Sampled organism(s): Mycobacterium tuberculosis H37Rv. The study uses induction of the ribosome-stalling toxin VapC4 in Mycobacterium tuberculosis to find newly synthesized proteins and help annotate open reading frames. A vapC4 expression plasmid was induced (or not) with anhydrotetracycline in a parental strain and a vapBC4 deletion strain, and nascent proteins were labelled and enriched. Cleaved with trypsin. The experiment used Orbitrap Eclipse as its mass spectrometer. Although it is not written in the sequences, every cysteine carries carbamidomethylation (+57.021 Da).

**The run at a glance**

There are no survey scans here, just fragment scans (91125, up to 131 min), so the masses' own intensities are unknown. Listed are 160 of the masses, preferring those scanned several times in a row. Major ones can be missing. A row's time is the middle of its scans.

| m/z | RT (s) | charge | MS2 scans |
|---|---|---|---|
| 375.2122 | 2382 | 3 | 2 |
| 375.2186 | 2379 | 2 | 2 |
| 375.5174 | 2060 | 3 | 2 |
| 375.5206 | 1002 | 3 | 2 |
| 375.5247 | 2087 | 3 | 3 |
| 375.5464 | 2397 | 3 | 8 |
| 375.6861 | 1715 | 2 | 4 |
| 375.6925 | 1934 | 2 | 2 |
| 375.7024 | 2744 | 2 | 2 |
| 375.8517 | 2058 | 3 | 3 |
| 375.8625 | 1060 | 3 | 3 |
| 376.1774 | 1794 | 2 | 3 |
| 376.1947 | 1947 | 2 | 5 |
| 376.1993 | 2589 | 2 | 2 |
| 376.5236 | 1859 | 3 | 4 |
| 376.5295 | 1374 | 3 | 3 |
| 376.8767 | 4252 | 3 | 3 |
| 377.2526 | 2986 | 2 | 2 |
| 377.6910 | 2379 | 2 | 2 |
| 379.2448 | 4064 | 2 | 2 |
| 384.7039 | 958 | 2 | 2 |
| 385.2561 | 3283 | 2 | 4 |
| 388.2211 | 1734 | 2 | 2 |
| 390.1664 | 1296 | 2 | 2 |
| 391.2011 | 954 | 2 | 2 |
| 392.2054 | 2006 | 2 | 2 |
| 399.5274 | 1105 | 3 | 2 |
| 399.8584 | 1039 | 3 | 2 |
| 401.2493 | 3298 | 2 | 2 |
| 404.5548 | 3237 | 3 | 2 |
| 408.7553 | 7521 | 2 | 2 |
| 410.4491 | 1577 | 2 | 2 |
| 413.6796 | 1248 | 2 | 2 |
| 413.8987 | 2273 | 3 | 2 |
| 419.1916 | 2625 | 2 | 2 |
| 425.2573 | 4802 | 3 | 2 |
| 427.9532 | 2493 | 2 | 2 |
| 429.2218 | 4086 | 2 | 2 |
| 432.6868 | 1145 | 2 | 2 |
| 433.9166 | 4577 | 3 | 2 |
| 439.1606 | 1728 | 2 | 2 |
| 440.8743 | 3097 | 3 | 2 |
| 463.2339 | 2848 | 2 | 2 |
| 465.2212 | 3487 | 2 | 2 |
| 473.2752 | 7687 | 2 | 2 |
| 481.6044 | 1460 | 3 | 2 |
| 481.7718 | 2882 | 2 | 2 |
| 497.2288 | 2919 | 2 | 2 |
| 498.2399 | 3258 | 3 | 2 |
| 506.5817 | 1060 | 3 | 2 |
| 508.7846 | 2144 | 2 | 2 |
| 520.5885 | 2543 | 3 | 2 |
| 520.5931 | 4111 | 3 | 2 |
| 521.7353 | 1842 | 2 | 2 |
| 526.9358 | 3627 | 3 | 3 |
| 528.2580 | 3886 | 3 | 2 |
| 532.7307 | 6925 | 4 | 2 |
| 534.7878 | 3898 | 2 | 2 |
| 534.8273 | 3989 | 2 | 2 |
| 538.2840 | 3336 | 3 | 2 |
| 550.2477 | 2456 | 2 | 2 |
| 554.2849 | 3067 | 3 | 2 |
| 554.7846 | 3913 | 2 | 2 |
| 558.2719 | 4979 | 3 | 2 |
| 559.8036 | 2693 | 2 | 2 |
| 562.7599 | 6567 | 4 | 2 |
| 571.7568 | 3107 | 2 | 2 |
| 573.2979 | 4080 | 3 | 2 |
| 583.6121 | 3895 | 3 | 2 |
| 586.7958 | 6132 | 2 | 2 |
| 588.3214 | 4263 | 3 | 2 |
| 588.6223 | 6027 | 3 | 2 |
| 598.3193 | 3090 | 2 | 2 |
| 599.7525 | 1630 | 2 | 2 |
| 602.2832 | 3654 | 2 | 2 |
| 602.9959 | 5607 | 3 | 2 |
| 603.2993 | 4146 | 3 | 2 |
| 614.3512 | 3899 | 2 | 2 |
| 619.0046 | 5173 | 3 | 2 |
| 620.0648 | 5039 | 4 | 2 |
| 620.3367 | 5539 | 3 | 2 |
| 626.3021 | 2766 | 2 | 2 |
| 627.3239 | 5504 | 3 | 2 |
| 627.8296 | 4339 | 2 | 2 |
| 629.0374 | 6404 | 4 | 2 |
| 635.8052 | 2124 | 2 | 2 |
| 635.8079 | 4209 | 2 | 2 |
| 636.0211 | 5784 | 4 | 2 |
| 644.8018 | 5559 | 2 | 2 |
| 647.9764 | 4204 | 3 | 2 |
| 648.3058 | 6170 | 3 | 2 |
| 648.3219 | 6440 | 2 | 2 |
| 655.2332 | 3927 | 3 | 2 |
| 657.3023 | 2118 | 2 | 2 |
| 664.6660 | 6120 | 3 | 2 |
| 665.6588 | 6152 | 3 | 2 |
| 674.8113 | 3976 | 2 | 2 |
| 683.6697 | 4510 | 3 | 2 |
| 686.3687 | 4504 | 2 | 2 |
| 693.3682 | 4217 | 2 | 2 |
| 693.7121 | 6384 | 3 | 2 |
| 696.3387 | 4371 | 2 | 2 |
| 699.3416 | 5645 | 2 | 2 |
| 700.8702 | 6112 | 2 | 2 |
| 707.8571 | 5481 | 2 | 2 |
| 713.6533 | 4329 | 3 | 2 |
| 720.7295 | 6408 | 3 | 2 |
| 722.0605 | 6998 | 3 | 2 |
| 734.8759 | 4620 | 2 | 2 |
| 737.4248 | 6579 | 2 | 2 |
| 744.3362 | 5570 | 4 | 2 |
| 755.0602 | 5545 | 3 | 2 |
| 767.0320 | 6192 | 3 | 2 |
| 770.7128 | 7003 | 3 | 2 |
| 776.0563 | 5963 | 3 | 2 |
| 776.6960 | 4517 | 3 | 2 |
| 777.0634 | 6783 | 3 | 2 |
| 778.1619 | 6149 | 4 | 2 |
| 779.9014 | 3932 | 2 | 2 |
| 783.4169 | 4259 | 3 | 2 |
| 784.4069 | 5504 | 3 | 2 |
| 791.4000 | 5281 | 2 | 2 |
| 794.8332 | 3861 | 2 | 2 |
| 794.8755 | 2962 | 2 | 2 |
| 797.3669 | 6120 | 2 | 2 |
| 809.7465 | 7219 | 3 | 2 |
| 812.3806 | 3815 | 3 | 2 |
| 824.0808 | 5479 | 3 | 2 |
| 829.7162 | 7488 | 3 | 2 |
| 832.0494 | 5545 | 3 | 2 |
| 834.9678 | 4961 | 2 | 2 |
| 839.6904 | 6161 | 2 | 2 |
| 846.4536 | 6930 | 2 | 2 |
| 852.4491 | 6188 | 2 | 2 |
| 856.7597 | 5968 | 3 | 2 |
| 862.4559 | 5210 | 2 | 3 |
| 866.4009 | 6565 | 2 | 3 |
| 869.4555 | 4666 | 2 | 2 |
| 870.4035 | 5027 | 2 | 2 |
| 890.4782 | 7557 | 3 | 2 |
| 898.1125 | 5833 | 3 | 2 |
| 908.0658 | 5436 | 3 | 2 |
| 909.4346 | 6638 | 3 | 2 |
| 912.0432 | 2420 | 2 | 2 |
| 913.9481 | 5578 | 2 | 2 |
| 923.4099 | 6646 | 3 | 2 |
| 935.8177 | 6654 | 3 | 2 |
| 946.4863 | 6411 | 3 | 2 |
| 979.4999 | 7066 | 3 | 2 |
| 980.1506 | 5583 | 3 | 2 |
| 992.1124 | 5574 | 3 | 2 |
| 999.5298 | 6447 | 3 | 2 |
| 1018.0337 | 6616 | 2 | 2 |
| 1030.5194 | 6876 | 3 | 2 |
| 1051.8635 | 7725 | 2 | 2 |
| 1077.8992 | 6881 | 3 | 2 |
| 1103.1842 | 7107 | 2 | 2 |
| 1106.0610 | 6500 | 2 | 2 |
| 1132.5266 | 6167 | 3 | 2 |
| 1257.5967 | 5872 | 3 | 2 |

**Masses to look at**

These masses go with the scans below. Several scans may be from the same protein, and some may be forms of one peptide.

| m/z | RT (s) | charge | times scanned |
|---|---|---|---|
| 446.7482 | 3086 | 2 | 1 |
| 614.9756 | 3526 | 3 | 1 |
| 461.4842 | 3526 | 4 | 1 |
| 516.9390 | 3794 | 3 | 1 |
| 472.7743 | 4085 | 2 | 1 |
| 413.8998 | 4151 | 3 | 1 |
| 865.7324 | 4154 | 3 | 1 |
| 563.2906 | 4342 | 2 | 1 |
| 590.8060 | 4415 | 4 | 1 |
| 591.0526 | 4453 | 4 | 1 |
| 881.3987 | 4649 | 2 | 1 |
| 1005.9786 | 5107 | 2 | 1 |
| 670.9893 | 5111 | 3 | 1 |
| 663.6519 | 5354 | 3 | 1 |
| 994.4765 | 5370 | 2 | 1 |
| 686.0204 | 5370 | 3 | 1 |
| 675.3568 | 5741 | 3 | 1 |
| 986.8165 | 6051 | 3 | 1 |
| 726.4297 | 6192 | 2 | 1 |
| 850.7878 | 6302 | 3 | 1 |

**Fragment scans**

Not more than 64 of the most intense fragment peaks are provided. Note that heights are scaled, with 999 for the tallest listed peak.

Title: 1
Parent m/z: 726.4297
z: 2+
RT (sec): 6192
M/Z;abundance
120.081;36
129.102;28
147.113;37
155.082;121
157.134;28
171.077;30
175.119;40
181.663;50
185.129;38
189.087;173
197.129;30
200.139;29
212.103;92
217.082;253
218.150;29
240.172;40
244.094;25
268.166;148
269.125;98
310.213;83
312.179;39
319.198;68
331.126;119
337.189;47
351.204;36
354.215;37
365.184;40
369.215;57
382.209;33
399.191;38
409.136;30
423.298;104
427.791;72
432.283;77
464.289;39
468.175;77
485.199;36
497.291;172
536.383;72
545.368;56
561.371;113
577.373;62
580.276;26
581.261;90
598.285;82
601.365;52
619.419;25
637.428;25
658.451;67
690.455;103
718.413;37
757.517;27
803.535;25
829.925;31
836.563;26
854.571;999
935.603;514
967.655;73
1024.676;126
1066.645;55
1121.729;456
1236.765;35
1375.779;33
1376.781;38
Interpreted peaks:
147.113	y1
218.150	y2
319.198	y3
432.283	y4
545.368	y5
658.451	y6
757.517	y7
854.571	y8
427.791	y8(2+)
967.655	y9
1024.676	y10
1121.729	y11
561.371	y11(2+)
217.082	b2
331.126	b3
485.199	b5
598.285	b6
129.102	y1-H2O
200.139	y2-H2O
836.563	y8-H2O
468.175	b5-NH3
580.276	b6-H2O
581.261	b6-NH3
189.087	a2
155.082	internal PG
197.129	internal PV
212.103	internal NP
244.094	internal EN
268.166	internal PGL
269.125	internal NPG
310.213	internal LPV
382.209	internal NPGL
423.298	internal LPVL
464.289	internal PGLPV
536.383	internal PVLLL
577.373	internal PGLPVL
637.428	internal PVLLLT
Best hit: SENPGLPVLLLTAK (99%)
From: Probable transcriptional regulatory protein TcrX (tcrX, O69730)

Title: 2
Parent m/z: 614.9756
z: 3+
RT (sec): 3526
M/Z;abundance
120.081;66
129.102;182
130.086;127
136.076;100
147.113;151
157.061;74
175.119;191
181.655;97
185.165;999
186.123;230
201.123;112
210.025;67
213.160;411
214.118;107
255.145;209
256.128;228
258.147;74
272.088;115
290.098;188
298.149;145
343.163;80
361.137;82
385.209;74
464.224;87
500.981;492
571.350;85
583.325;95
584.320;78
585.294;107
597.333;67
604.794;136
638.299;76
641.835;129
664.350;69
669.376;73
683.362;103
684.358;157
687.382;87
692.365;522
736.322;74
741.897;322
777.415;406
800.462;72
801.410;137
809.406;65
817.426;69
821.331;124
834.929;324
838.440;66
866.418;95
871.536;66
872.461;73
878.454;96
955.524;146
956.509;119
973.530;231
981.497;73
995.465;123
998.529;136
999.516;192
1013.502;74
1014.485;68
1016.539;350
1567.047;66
Interpreted peaks:
175.119	y1
464.224	y4
664.350	y6
801.410	y7
1013.502	y9
585.294	y10(2+)
641.835	y11(2+)
692.365	y12(2+)
741.897	y13(2+)
777.415	y14(2+)
834.929	y15(2+)
878.454	y16(2+)
290.098	b3
361.137	b4
995.465	y9-H2O
683.362	y12-H2O(2+)
157.061	b2-H2O
272.088	b3-H2O
258.147	internal SLG
Best hit: SSDAVTLRPDHSLGMTR (99%)
From: peptide-methionine (R)-S-oxide reductase (msrB, I6YA00)

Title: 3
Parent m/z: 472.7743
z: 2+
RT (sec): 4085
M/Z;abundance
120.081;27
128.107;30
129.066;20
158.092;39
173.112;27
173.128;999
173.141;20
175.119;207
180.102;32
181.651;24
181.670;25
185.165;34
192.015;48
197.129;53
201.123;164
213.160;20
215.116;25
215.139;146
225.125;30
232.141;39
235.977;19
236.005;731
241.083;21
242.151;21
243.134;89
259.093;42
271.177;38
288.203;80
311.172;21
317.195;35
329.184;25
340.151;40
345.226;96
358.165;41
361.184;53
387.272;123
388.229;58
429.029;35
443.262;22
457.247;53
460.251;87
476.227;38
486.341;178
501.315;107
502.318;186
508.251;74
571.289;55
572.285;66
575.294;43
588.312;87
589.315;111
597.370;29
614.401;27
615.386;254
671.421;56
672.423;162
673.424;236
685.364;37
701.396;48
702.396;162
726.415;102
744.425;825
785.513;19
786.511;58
Interpreted peaks:
175.119	y1
288.203	y2
387.272	y3
486.341	y4
615.386	y5
744.425	y6
201.123	b2
158.092	y1-NH3
271.177	y2-NH3
597.370	y5-H2O
726.415	y6-H2O
173.128	a2
185.165	internal VL-CO
213.160	internal VL
215.139	internal IE-CO
225.125	internal IE-H2O
241.083	internal EE-H2O
243.134	internal IE
259.093	internal EE
Best hit: SIEEVVLR (99%)
From: Probable transcriptional regulatory protein TcrX (tcrX, O69730)

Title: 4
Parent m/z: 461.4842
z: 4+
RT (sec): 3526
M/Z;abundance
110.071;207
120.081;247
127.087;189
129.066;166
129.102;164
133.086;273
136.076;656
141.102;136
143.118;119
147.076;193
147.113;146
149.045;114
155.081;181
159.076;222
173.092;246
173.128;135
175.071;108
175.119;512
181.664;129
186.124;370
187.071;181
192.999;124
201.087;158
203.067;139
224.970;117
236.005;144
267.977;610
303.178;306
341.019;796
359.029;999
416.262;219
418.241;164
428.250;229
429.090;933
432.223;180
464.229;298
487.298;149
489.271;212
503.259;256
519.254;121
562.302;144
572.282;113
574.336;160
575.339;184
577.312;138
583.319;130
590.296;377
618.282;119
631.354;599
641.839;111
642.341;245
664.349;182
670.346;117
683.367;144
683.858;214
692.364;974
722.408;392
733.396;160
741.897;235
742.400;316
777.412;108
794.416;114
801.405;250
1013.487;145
The same neutral mass as scan 2, at another charge and at about the same time. Shared peaks include that scan's y4, y6, y7, y9, y11(2+), y12(2+), y13(2+) and y14(2+).
Interpreted peaks:
175.119	y1
464.229	y4
577.312	y5
664.349	y6
801.405	y7
1013.487	y9
641.839	y11(2+)
692.364	y12(2+)
741.897	y13(2+)
777.412	y14(2+)
175.071	b2
590.296	b11(2+)
683.367	y12-H2O(2+)
683.858	y12-NH3(2+)
147.076	a2
110.071	imm. H
742.400	y13(2+) isotope
Best hit: SSDAVTLRPDHSLGMTR (99%)
From: peptide-methionine (R)-S-oxide reductase (msrB, I6YA00)

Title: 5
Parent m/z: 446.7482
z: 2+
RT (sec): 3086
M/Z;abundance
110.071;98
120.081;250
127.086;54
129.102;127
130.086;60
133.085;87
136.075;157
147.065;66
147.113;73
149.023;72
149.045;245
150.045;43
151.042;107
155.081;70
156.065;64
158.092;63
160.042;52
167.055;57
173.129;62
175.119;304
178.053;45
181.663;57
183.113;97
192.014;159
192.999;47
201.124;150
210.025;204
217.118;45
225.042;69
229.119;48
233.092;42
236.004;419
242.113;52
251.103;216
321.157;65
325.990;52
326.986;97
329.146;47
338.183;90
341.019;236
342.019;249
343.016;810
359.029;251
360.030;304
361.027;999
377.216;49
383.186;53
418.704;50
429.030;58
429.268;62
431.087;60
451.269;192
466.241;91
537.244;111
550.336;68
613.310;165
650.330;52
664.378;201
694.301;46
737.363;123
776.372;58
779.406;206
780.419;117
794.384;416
Interpreted peaks:
175.119	y1
338.183	y2
451.269	y3
550.336	y4
664.378	y5
779.406	y6
229.119	b2
158.092	y1-NH3
321.157	y2-NH3
201.124	a2
136.075	imm. Y
Best hit: LDNVIYR (99%)
From: Small ribosomal subunit protein uS4 (rpsD, P9WH35)

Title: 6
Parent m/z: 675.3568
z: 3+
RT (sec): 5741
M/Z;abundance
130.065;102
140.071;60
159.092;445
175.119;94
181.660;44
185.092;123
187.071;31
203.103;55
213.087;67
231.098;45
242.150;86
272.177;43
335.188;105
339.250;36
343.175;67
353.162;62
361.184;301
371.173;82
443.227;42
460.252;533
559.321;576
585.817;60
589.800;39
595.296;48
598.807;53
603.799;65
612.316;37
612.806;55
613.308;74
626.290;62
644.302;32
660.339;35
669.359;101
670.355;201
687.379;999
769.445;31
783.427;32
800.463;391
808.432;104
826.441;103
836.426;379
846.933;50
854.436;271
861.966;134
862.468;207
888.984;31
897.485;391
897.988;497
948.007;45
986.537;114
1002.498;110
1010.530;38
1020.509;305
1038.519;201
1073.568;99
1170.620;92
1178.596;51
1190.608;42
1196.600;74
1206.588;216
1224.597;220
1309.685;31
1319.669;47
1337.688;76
Interpreted peaks:
175.119	y1
361.184	y3
460.252	y4
559.321	y5
687.379	y6
800.463	y7
986.537	y8
1073.568	y9
1170.620	y10
585.817	y10(2+)
861.966	y15(2+)
897.485	y16(2+)
948.007	y17(2+)
231.098	b2
644.302	b6
854.436	b8
1038.519	b10
1224.597	b11
612.806	b11(2+)
1337.688	b12
343.175	y3-H2O
443.227	y4-NH3
670.355	y6-NH3
335.188	y6-H2O(2+)
783.427	y7-NH3
888.984	y16-NH3(2+)
213.087	b2-H2O
626.290	b6-H2O
836.426	b8-H2O
1020.509	b10-H2O
1206.588	b11-H2O
603.799	b11-H2O(2+)
1319.669	b12-H2O
660.339	b12-H2O(2+)
203.103	a2
826.441	a8
1010.530	a10
1196.600	a11
1309.685	a12
185.092	internal PS
187.071	internal GE
242.150	internal LQ
353.162	internal PSW-H2O
371.173	internal PSW
612.316	internal PSWLQ
159.092	imm. W
613.308	b11(2+) isotope
862.468	y15(2+) isotope
897.988	y16(2+) isotope
Best hit: ETAGERPIPSWLQVVGER (99%)
From: Small ribosomal subunit protein uS4 (rpsD, P9WH35)

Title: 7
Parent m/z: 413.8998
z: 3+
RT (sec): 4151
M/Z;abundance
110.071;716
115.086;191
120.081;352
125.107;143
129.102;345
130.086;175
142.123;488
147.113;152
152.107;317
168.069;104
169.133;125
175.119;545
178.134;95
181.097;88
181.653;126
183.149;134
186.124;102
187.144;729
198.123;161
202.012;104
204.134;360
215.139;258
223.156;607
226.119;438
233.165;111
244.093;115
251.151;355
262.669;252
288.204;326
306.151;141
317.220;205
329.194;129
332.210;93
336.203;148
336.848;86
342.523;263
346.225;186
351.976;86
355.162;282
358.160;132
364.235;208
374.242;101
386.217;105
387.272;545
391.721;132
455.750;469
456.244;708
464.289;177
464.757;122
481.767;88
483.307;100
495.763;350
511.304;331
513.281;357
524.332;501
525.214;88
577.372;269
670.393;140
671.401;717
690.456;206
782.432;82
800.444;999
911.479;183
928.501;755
Interpreted peaks:
175.119	y1
288.204	y2
387.272	y3
524.332	y4
262.669	y4(2+)
671.401	y5
336.203	y5(2+)
800.444	y6
928.501	y7
464.757	y7(2+)
513.281	y8(2+)
342.523	y8(3+)
215.139	b2
782.432	y6-H2O
391.721	y6-H2O(2+)
911.479	y7-NH3
455.750	y7-H2O(2+)
456.244	y7-NH3(2+)
187.144	a2
198.123	internal PQ-CO
226.119	internal PQ
355.162	internal PQE
110.071	imm. H
120.081	imm. F
Best hit: LTPQEFHVLR (99%)
From: peptide-methionine (R)-S-oxide reductase (msrB, I6YA00)

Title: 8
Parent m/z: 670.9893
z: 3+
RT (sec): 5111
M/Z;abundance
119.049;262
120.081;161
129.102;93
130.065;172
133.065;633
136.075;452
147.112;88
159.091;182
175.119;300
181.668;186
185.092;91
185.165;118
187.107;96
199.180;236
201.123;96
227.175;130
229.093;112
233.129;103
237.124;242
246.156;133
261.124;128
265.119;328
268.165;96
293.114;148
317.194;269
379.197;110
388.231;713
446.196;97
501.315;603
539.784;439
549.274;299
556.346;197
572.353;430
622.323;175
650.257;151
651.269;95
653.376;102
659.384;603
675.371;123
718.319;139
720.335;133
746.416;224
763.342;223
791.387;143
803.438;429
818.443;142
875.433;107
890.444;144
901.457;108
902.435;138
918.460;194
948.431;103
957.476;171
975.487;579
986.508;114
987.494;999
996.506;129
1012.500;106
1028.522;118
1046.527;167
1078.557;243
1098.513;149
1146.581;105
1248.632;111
Interpreted peaks:
175.119	y1
246.156	y2
317.194	y3
388.231	y4
501.315	y5
572.353	y6
659.384	y7
746.416	y8
803.438	y9
918.460	y10
975.487	y11
1046.527	y12
293.114	b2
650.257	b5
763.342	b6
957.476	y11-H2O
1028.522	y12-H2O
265.119	a2
136.075	imm. Y
159.091	imm. W
Best hit: YEGWNITTAGDGSSAIAAAR (99%)
From: Probable transcriptional regulatory protein TcrX (tcrX, O69730)

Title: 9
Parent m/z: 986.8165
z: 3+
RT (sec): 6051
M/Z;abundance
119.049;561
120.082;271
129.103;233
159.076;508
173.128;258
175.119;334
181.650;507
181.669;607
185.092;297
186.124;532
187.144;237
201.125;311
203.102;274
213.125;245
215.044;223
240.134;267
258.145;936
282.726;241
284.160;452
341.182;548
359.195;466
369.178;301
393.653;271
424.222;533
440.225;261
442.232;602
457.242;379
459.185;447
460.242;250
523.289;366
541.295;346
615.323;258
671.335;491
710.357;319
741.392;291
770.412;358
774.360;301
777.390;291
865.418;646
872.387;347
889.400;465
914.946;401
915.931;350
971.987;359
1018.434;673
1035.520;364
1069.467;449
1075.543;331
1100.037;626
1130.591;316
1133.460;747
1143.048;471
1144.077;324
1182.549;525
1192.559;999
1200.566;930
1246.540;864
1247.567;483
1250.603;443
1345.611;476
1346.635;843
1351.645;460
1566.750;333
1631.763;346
Interpreted peaks:
175.119	y1
774.360	y6
889.400	y7
1018.434	y8
1133.460	y9
1246.540	y10
1345.611	y11
865.418	y15(2+)
914.946	y16(2+)
1035.520	y18(2+)
1143.048	y21(2+)
1200.566	y22(2+)
159.076	b2
258.145	b3
359.195	b4
460.242	b5
1130.591	b12
710.357	y6-CH4SO
1069.467	y9-CH4SO
1182.549	y10-CH4SO
1566.750	y14-CH4SO
240.134	b3-H2O
341.182	b4-H2O
442.232	b5-H2O
541.295	b6-H2O
Best hit: TGVTTVDSGAQLVVGDLVLDEDSHEVM(+15.99)R (99%)
From: Probable transcriptional regulatory protein TcrX (tcrX, O69730)

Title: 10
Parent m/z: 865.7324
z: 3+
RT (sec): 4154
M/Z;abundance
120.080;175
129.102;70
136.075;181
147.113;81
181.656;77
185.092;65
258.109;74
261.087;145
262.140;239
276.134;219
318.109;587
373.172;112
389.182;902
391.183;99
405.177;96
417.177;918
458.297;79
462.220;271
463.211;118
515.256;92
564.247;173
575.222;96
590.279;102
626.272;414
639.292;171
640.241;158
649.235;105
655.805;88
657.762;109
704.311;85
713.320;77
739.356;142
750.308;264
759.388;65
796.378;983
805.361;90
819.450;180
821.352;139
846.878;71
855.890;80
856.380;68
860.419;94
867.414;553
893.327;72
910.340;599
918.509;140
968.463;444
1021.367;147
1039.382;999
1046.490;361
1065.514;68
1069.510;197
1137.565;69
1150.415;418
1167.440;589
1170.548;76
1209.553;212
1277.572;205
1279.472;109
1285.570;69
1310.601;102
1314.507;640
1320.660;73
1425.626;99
Interpreted peaks:
463.211	y3
626.272	y4
739.356	y5
796.378	y6
867.414	y7
968.463	y8
1069.510	y9
1170.548	y10
515.256	b5
860.419	b8
1046.490	b10
1209.553	b11
1310.601	b12
655.805	b12(2+)
1425.626	b13
713.320	b13(2+)
704.311	b13-H2O(2+)
805.361	b15-H2O(2+)
855.890	b16-H2O(2+)
856.380	b16-NH3(2+)
120.080	imm. F
136.075	imm. Y
Best hit: AGTERPFTGEYTDTTTAGIYQCR (99%)
From: peptide-methionine (R)-S-oxide reductase (msrB, I6YA00)

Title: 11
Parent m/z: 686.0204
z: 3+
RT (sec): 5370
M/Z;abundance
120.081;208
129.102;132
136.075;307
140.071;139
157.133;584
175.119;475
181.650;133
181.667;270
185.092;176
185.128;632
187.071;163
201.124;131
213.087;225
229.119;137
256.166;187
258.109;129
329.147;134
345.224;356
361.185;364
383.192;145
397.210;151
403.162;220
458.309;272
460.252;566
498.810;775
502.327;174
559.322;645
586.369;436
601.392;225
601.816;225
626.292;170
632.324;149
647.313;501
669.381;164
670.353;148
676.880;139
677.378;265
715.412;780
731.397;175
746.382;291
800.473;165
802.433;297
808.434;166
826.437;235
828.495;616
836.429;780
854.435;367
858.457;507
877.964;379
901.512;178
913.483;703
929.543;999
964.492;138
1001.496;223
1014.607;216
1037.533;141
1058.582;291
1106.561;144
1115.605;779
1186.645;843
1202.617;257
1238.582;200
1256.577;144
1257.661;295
Interpreted peaks:
175.119	y1
361.185	y3
460.252	y4
559.322	y5
800.473	y7
1202.617	y10
601.816	y10(2+)
877.964	y15(2+)
913.483	y16(2+)
854.435	b8
1256.577	b11
670.353	y6-NH3
1001.496	y8-NH3
213.087	b2-H2O
626.292	b6-H2O
836.429	b8-H2O
1238.582	b11-H2O
256.166	internal VVG
258.109	internal AGE
403.162	internal PSW(+31.99)
Best hit: ETAGERPIPSW(+31.99)LQVVGER (40%) or something unlisted (60%)
From: Small ribosomal subunit protein uS4 (rpsD, P9WH35), if the peptide is right

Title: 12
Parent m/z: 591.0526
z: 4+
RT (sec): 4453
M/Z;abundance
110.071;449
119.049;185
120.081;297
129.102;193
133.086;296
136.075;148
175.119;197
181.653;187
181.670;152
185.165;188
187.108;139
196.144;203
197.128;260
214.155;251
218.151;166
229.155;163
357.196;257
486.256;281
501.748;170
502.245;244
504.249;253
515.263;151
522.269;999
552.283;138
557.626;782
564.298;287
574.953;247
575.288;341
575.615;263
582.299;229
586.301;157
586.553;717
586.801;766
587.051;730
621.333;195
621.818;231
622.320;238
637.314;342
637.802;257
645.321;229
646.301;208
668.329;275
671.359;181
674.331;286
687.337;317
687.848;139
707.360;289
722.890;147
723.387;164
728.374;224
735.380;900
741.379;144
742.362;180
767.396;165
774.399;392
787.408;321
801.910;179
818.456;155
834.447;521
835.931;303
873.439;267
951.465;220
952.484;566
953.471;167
Interpreted peaks:
175.119	y1
522.269	y4
621.333	y5
735.380	y6
834.447	y7
486.256	y8(2+)
564.298	y10(2+)
621.818	y11(2+)
671.359	y12(2+)
728.374	y13(2+)
801.910	y14(2+)
645.321	y17(3+)
674.331	y18(3+)
707.360	y19(3+)
622.320	b6
646.301	b12(2+)
504.249	y4-H2O
741.379	b7-H2O
742.362	b7-NH3
501.748	b9-H2O(2+)
502.245	b9-NH3(2+)
637.314	b12-H2O(2+)
637.802	b12-NH3(2+)
687.337	b13-NH3(2+)
214.155	a2
586.553	prec-H2O(4+)
586.801	prec-NH3(4+)
187.108	internal VS
197.128	internal VP
110.071	imm. H
120.081	imm. F
136.075	imm. Y
587.051	prec-NH3(4+) isotope
Best hit: QLVSHGHFNVN(+0.98)GVHVNVPSYR (98%)
From: Small ribosomal subunit protein uS4 (rpsD, P9WH35)

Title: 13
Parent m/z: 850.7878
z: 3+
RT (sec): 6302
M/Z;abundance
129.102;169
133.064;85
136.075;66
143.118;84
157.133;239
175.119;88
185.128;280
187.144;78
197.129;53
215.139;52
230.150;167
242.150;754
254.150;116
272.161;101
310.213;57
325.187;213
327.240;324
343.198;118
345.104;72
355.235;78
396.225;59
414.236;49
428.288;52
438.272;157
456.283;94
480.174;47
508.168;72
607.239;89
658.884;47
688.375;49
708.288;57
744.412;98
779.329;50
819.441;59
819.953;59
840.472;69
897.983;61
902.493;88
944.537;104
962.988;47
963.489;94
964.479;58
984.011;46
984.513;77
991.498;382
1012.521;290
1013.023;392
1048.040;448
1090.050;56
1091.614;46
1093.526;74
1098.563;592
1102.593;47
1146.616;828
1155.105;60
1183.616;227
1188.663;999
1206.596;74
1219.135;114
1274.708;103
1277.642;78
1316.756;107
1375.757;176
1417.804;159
Interpreted peaks:
175.119	y1
944.537	y8
1091.614	y9
1188.663	y10
1316.756	y11
658.884	y11(2+)
1417.804	y12
840.472	y14(2+)
897.983	y15(2+)
984.011	y17(2+)
1012.521	y18(2+)
1048.040	y19(2+)
1098.563	y20(2+)
1155.105	y21(2+)
1183.616	y22(2+)
1219.135	y23(2+)
185.128	b2
242.150	b3
355.235	b4
456.283	b5
1090.050	y20-NH3(2+)
438.272	b5-H2O
157.133	a2
327.240	a4
428.288	a5
187.144	internal LT-CO
197.129	internal LT-H2O
215.139	internal LT
230.150	internal TK
254.150	internal GLT-H2O
272.161	internal GLT
343.198	internal AGLT
345.104	internal GGDD
136.075	imm. Y
984.513	y17(2+) isotope
1013.023	y18(2+) isotope
Best hit: IAGLTAGGDDYVTKPFSIEEVVLR (99%)
From: Probable transcriptional regulatory protein TcrX (tcrX, O69730)

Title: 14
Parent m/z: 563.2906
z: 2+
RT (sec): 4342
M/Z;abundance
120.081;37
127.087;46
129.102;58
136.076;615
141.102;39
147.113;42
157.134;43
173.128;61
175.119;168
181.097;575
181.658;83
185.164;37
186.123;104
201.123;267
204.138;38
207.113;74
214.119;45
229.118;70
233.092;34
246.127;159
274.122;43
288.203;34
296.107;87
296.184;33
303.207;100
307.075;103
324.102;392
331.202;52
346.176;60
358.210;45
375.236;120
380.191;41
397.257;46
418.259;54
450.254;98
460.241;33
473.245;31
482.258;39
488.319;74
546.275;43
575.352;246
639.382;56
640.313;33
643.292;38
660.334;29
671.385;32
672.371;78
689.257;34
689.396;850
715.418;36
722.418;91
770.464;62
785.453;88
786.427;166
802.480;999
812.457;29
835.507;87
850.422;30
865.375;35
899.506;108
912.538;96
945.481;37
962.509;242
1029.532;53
Interpreted peaks:
175.119	y1
288.203	y2
375.236	y3
488.319	y4
575.352	y5
689.396	y6
802.480	y7
962.509	y8
324.102	b2
358.210	y3-NH3
671.385	y6-H2O
672.371	y6-NH3
785.453	y7-NH3
945.481	y8-NH3
473.245	y8-NH3(2+)
296.107	a2
173.128	internal SI-CO
201.123	internal SI
246.127	internal CI-CO
274.122	internal CI
136.076	imm. Y
Best hit: YCINSISLR (99%)
From: peptide-methionine (R)-S-oxide reductase (msrB, I6YA00)

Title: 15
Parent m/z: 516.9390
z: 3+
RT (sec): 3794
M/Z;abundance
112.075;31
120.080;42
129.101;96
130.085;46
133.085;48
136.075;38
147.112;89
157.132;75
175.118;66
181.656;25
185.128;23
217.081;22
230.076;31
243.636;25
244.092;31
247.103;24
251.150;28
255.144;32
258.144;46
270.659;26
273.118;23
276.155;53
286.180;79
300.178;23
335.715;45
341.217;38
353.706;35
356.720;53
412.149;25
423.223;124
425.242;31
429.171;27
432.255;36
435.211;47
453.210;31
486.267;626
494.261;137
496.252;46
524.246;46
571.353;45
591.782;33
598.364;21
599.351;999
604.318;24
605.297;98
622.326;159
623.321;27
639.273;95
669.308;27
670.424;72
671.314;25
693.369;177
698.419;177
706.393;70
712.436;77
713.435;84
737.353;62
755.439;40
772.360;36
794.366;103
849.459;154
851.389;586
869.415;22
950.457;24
Interpreted peaks:
147.112	y1
276.155	y2
423.223	y3
494.261	y4
737.353	y6
794.366	y7
851.389	y8
950.457	y9
486.267	b4
243.636	b4(2+)
599.351	b5
300.178	b5(2+)
698.419	b6
755.439	b7
129.101	y1-H2O
130.085	y1-NH3
258.144	y2-H2O
605.297	y5-NH3
571.353	a5
670.424	a6
217.081	internal TD
230.076	internal GGD
244.092	internal DQ
120.080	imm. F
Best hit: LRTDLVGGDQAFEK (99%)
From: Small ribosomal subunit protein uS4 (rpsD, P9WH35)

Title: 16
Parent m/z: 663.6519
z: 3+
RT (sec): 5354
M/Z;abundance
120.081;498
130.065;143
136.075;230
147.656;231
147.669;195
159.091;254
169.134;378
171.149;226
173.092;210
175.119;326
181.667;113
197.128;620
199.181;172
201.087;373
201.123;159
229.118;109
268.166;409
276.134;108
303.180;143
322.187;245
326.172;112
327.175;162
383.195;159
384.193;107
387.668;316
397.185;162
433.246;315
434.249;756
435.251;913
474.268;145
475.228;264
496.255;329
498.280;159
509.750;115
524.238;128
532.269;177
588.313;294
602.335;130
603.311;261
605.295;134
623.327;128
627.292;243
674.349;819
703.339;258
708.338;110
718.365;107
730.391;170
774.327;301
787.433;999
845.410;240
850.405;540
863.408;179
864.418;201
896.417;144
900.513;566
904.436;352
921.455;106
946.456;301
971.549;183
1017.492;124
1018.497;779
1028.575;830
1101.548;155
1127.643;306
Interpreted peaks:
175.119	y1
474.268	y4
602.335	y5
730.391	y7
845.410	y8
946.456	y9
1017.492	y10
921.455	y17(2+)
276.134	b2
708.338	b6
120.081	imm. F
136.075	imm. Y
Best hit: FQGFEVYTATN(+0.98)GAQALDR (55%) or FQGFEVYTATNGAQ(+0.98)ALDR (35%)
The fragments leave the site open.
From: Possible two component system response transcriptional positive regulator PhoP (phoP, P71814)

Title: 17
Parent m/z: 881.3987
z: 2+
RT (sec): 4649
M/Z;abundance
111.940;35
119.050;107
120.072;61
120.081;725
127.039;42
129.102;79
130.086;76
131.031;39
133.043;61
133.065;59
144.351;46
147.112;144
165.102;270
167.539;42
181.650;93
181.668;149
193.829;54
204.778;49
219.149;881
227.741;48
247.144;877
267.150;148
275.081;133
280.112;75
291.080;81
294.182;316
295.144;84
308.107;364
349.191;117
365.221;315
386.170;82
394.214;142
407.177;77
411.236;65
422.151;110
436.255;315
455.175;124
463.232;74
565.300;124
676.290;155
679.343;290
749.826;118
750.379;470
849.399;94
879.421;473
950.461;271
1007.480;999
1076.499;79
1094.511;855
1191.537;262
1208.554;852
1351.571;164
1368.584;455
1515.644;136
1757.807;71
Interpreted peaks:
147.112	y1
294.182	y2
365.221	y3
436.255	y4
565.300	y5
679.343	y6
750.379	y7
879.421	y8
950.461	y9
1007.480	y10
1094.511	y11
1208.554	y12
1368.584	y13
1515.644	y14
247.144	b2
394.214	b3
129.102	y1-H2O
130.086	y1-NH3
1076.499	y11-H2O
1191.537	y12-NH3
1351.571	y13-NH3
676.290	y13-NH3(2+)
749.826	y14-NH3(2+)
219.149	a2
267.150	internal FF-CO
275.081	internal CN
280.112	internal FC-CO
295.144	internal FF
308.107	internal FC
386.170	internal AEAN
422.151	internal FCN
455.175	internal FFC
120.081	imm. F
133.043	imm. C(cam)
Best hit: VFFCNSGAEANEAAFK (99%)
From: Acetylornithine aminotransferase (argD, P9WPZ7)

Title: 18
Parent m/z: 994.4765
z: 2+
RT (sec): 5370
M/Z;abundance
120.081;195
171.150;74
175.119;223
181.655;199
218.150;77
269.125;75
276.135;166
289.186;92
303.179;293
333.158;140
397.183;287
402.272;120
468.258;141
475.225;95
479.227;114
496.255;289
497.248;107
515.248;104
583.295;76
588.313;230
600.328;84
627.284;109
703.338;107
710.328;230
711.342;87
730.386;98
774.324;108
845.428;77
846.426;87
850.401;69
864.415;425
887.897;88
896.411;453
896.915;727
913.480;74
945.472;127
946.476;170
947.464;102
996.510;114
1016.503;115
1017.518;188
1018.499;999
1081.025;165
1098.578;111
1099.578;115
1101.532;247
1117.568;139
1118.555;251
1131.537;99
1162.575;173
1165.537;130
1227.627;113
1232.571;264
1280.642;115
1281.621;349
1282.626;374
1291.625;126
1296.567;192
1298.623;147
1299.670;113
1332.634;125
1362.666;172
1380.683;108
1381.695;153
Interpreted peaks:
175.119	y1
730.386	y7
945.472	y9
1016.503	y10
1117.568	y11
1280.642	y12
276.135	b2
333.158	b3
1362.666	y13-NH3
120.081	imm. F
Best hit: FQGFEVYTATNGAQALDR (90%)
From: Possible two component system response transcriptional positive regulator PhoP (phoP, P71814)

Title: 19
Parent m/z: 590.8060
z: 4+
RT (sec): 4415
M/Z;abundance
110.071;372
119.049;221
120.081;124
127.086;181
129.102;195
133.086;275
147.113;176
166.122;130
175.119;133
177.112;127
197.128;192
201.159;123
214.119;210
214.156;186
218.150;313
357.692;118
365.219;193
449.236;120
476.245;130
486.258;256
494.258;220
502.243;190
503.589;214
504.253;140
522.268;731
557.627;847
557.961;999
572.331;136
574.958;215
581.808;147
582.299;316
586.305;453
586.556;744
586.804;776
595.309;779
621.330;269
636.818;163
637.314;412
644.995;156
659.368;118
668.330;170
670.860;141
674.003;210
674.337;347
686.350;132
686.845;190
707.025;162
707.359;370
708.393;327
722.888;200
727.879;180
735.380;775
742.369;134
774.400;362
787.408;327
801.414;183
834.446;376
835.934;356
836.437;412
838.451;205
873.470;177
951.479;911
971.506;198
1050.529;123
Against scan 12, the neutral mass is about 0.99 Da lighter. Shared peaks include that scan's y1, y4, y5, y6, y7 and y8(2+). Shifted by that mass, divided by the ion's charge: that scan's y12(2+) to 670.860, y13(2+) to 727.879, y14(2+) to 801.414, y17(3+) to 644.995, y18(3+) to 674.003.
Interpreted peaks:
175.119	y1
522.268	y4
621.330	y5
735.380	y6
834.446	y7
971.506	y8
486.258	y8(2+)
670.860	y12(2+)
727.879	y13(2+)
801.414	y14(2+)
644.995	y17(3+)
674.003	y18(3+)
707.025	y19(3+)
504.253	y4-H2O
742.369	b7-NH3
502.243	b9-NH3(2+)
636.818	b12-H2O(2+)
637.314	b12-NH3(2+)
686.350	b13-H2O(2+)
686.845	b13-NH3(2+)
214.156	a2
586.305	prec-H2O(4+)
787.408	prec(3+)
110.071	imm. H
120.081	imm. F
586.556	prec-H2O(4+) isotope
586.804	prec-H2O(4+) 2nd isotope
674.337	y18(3+) isotope
707.359	y19(3+) isotope
Best hit: QLVSHGHFNVNGVHVNVPSYR (99%)
From: Small ribosomal subunit protein uS4 (rpsD, P9WH35)

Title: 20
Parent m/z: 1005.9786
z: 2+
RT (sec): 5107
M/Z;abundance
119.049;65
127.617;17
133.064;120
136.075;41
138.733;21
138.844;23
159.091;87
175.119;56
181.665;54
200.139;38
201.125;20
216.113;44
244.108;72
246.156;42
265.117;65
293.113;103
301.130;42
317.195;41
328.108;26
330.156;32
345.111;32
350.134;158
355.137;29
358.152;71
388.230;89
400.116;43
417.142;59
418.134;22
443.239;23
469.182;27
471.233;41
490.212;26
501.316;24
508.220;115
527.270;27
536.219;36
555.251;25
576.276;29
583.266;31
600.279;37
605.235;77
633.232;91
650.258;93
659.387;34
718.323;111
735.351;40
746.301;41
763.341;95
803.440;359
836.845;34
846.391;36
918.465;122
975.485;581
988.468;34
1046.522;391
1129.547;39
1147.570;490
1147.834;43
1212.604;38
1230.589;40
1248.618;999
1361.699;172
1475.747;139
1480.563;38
The same neutral mass as scan 8, in a different charge state and at about the same time. The peaks in common include that scan's y3, y4, y5, y7, y9, y10, y11 and y12.
Interpreted peaks:
175.119	y1
246.156	y2
317.195	y3
388.230	y4
501.316	y5
659.387	y7
803.440	y9
918.465	y10
975.485	y11
1046.522	y12
1147.570	y13
1248.618	y14
1361.699	y15
1475.747	y16
293.113	b2
350.134	b3
536.219	b4
650.258	b5
763.341	b6
633.232	b5-NH3
265.117	a2
508.220	a4
735.351	a6
216.113	internal GW-CO
244.108	internal GW
301.130	internal WN
358.152	internal GWN
471.233	internal GWNI
136.075	imm. Y
159.091	imm. W
Best hit: YEGWNITTAGDGSSAIAAAR (99%)
From: Probable transcriptional regulatory protein TcrX (tcrX, O69730)

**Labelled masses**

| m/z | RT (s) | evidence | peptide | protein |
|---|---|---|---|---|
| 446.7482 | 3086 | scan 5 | LDNVIYR | rpsD |
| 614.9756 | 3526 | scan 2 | SSDAVTLRPDHSLGMTR | msrB |
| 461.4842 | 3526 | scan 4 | SSDAVTLRPDHSLGMTR | msrB |
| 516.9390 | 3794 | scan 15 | LRTDLVGGDQAFEK | rpsD |
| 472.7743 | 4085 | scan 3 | SIEEVVLR | tcrX |
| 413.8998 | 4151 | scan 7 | LTPQEFHVLR | msrB |
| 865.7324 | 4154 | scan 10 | AGTERPFTGEYTDTTTAGIYQCR | msrB |
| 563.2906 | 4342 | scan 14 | YCINSISLR | msrB |
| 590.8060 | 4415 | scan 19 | QLVSHGHFNVNGVHVNVPSYR | rpsD |
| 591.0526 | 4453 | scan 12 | QLVSHGHFNVN(+0.98)GVHVNVPSYR | rpsD |
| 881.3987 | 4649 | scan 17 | VFFCNSGAEANEAAFK | argD |
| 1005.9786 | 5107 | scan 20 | YEGWNITTAGDGSSAIAAAR | tcrX |
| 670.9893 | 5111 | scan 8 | YEGWNITTAGDGSSAIAAAR | tcrX |
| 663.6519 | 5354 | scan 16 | FQGFEVYTATN(+0.98)GAQALDR (site uncertain) | phoP |
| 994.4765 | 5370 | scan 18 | FQGFEVYTATNGAQALDR | phoP |
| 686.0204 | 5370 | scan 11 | ETAGERPIPSW(+31.99)LQVVGER (only a guess) | rpsD, if the peptide is right |
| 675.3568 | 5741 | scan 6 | ETAGERPIPSWLQVVGER | rpsD |
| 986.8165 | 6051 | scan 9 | TGVTTVDSGAQLVVGDLVLDEDSHEVM(+15.99)R | tcrX |
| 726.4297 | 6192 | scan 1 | SENPGLPVLLLTAK | tcrX |
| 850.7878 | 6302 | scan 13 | IAGLTAGGDDYVTKPFSIEEVVLR | tcrX |

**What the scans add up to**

- Scans 1, 3, 8, 9, 13 and 20: 5 peptides of Probable transcriptional regulatory protein TcrX (tcrX, O69730). These scans cover residues 30-49, 76-89, 96-119 and 127-154 of its 234 residues.
- Scans 2, 4, 7, 10 and 14: 4 peptides of peptide-methionine (R)-S-oxide reductase (msrB, I6YA00). These scans cover residues 17-26, 28-50, 77-93 and 122-130 of its 136 residues.
- Scans 5, 6, 12, 15 and 19: 4 peptides of Small ribosomal subunit protein uS4 (rpsD, P9WH35). These scans cover residues 15-28, 93-99, 111-131 and 155-172 of its 201 residues. Scan 11 may belong here too.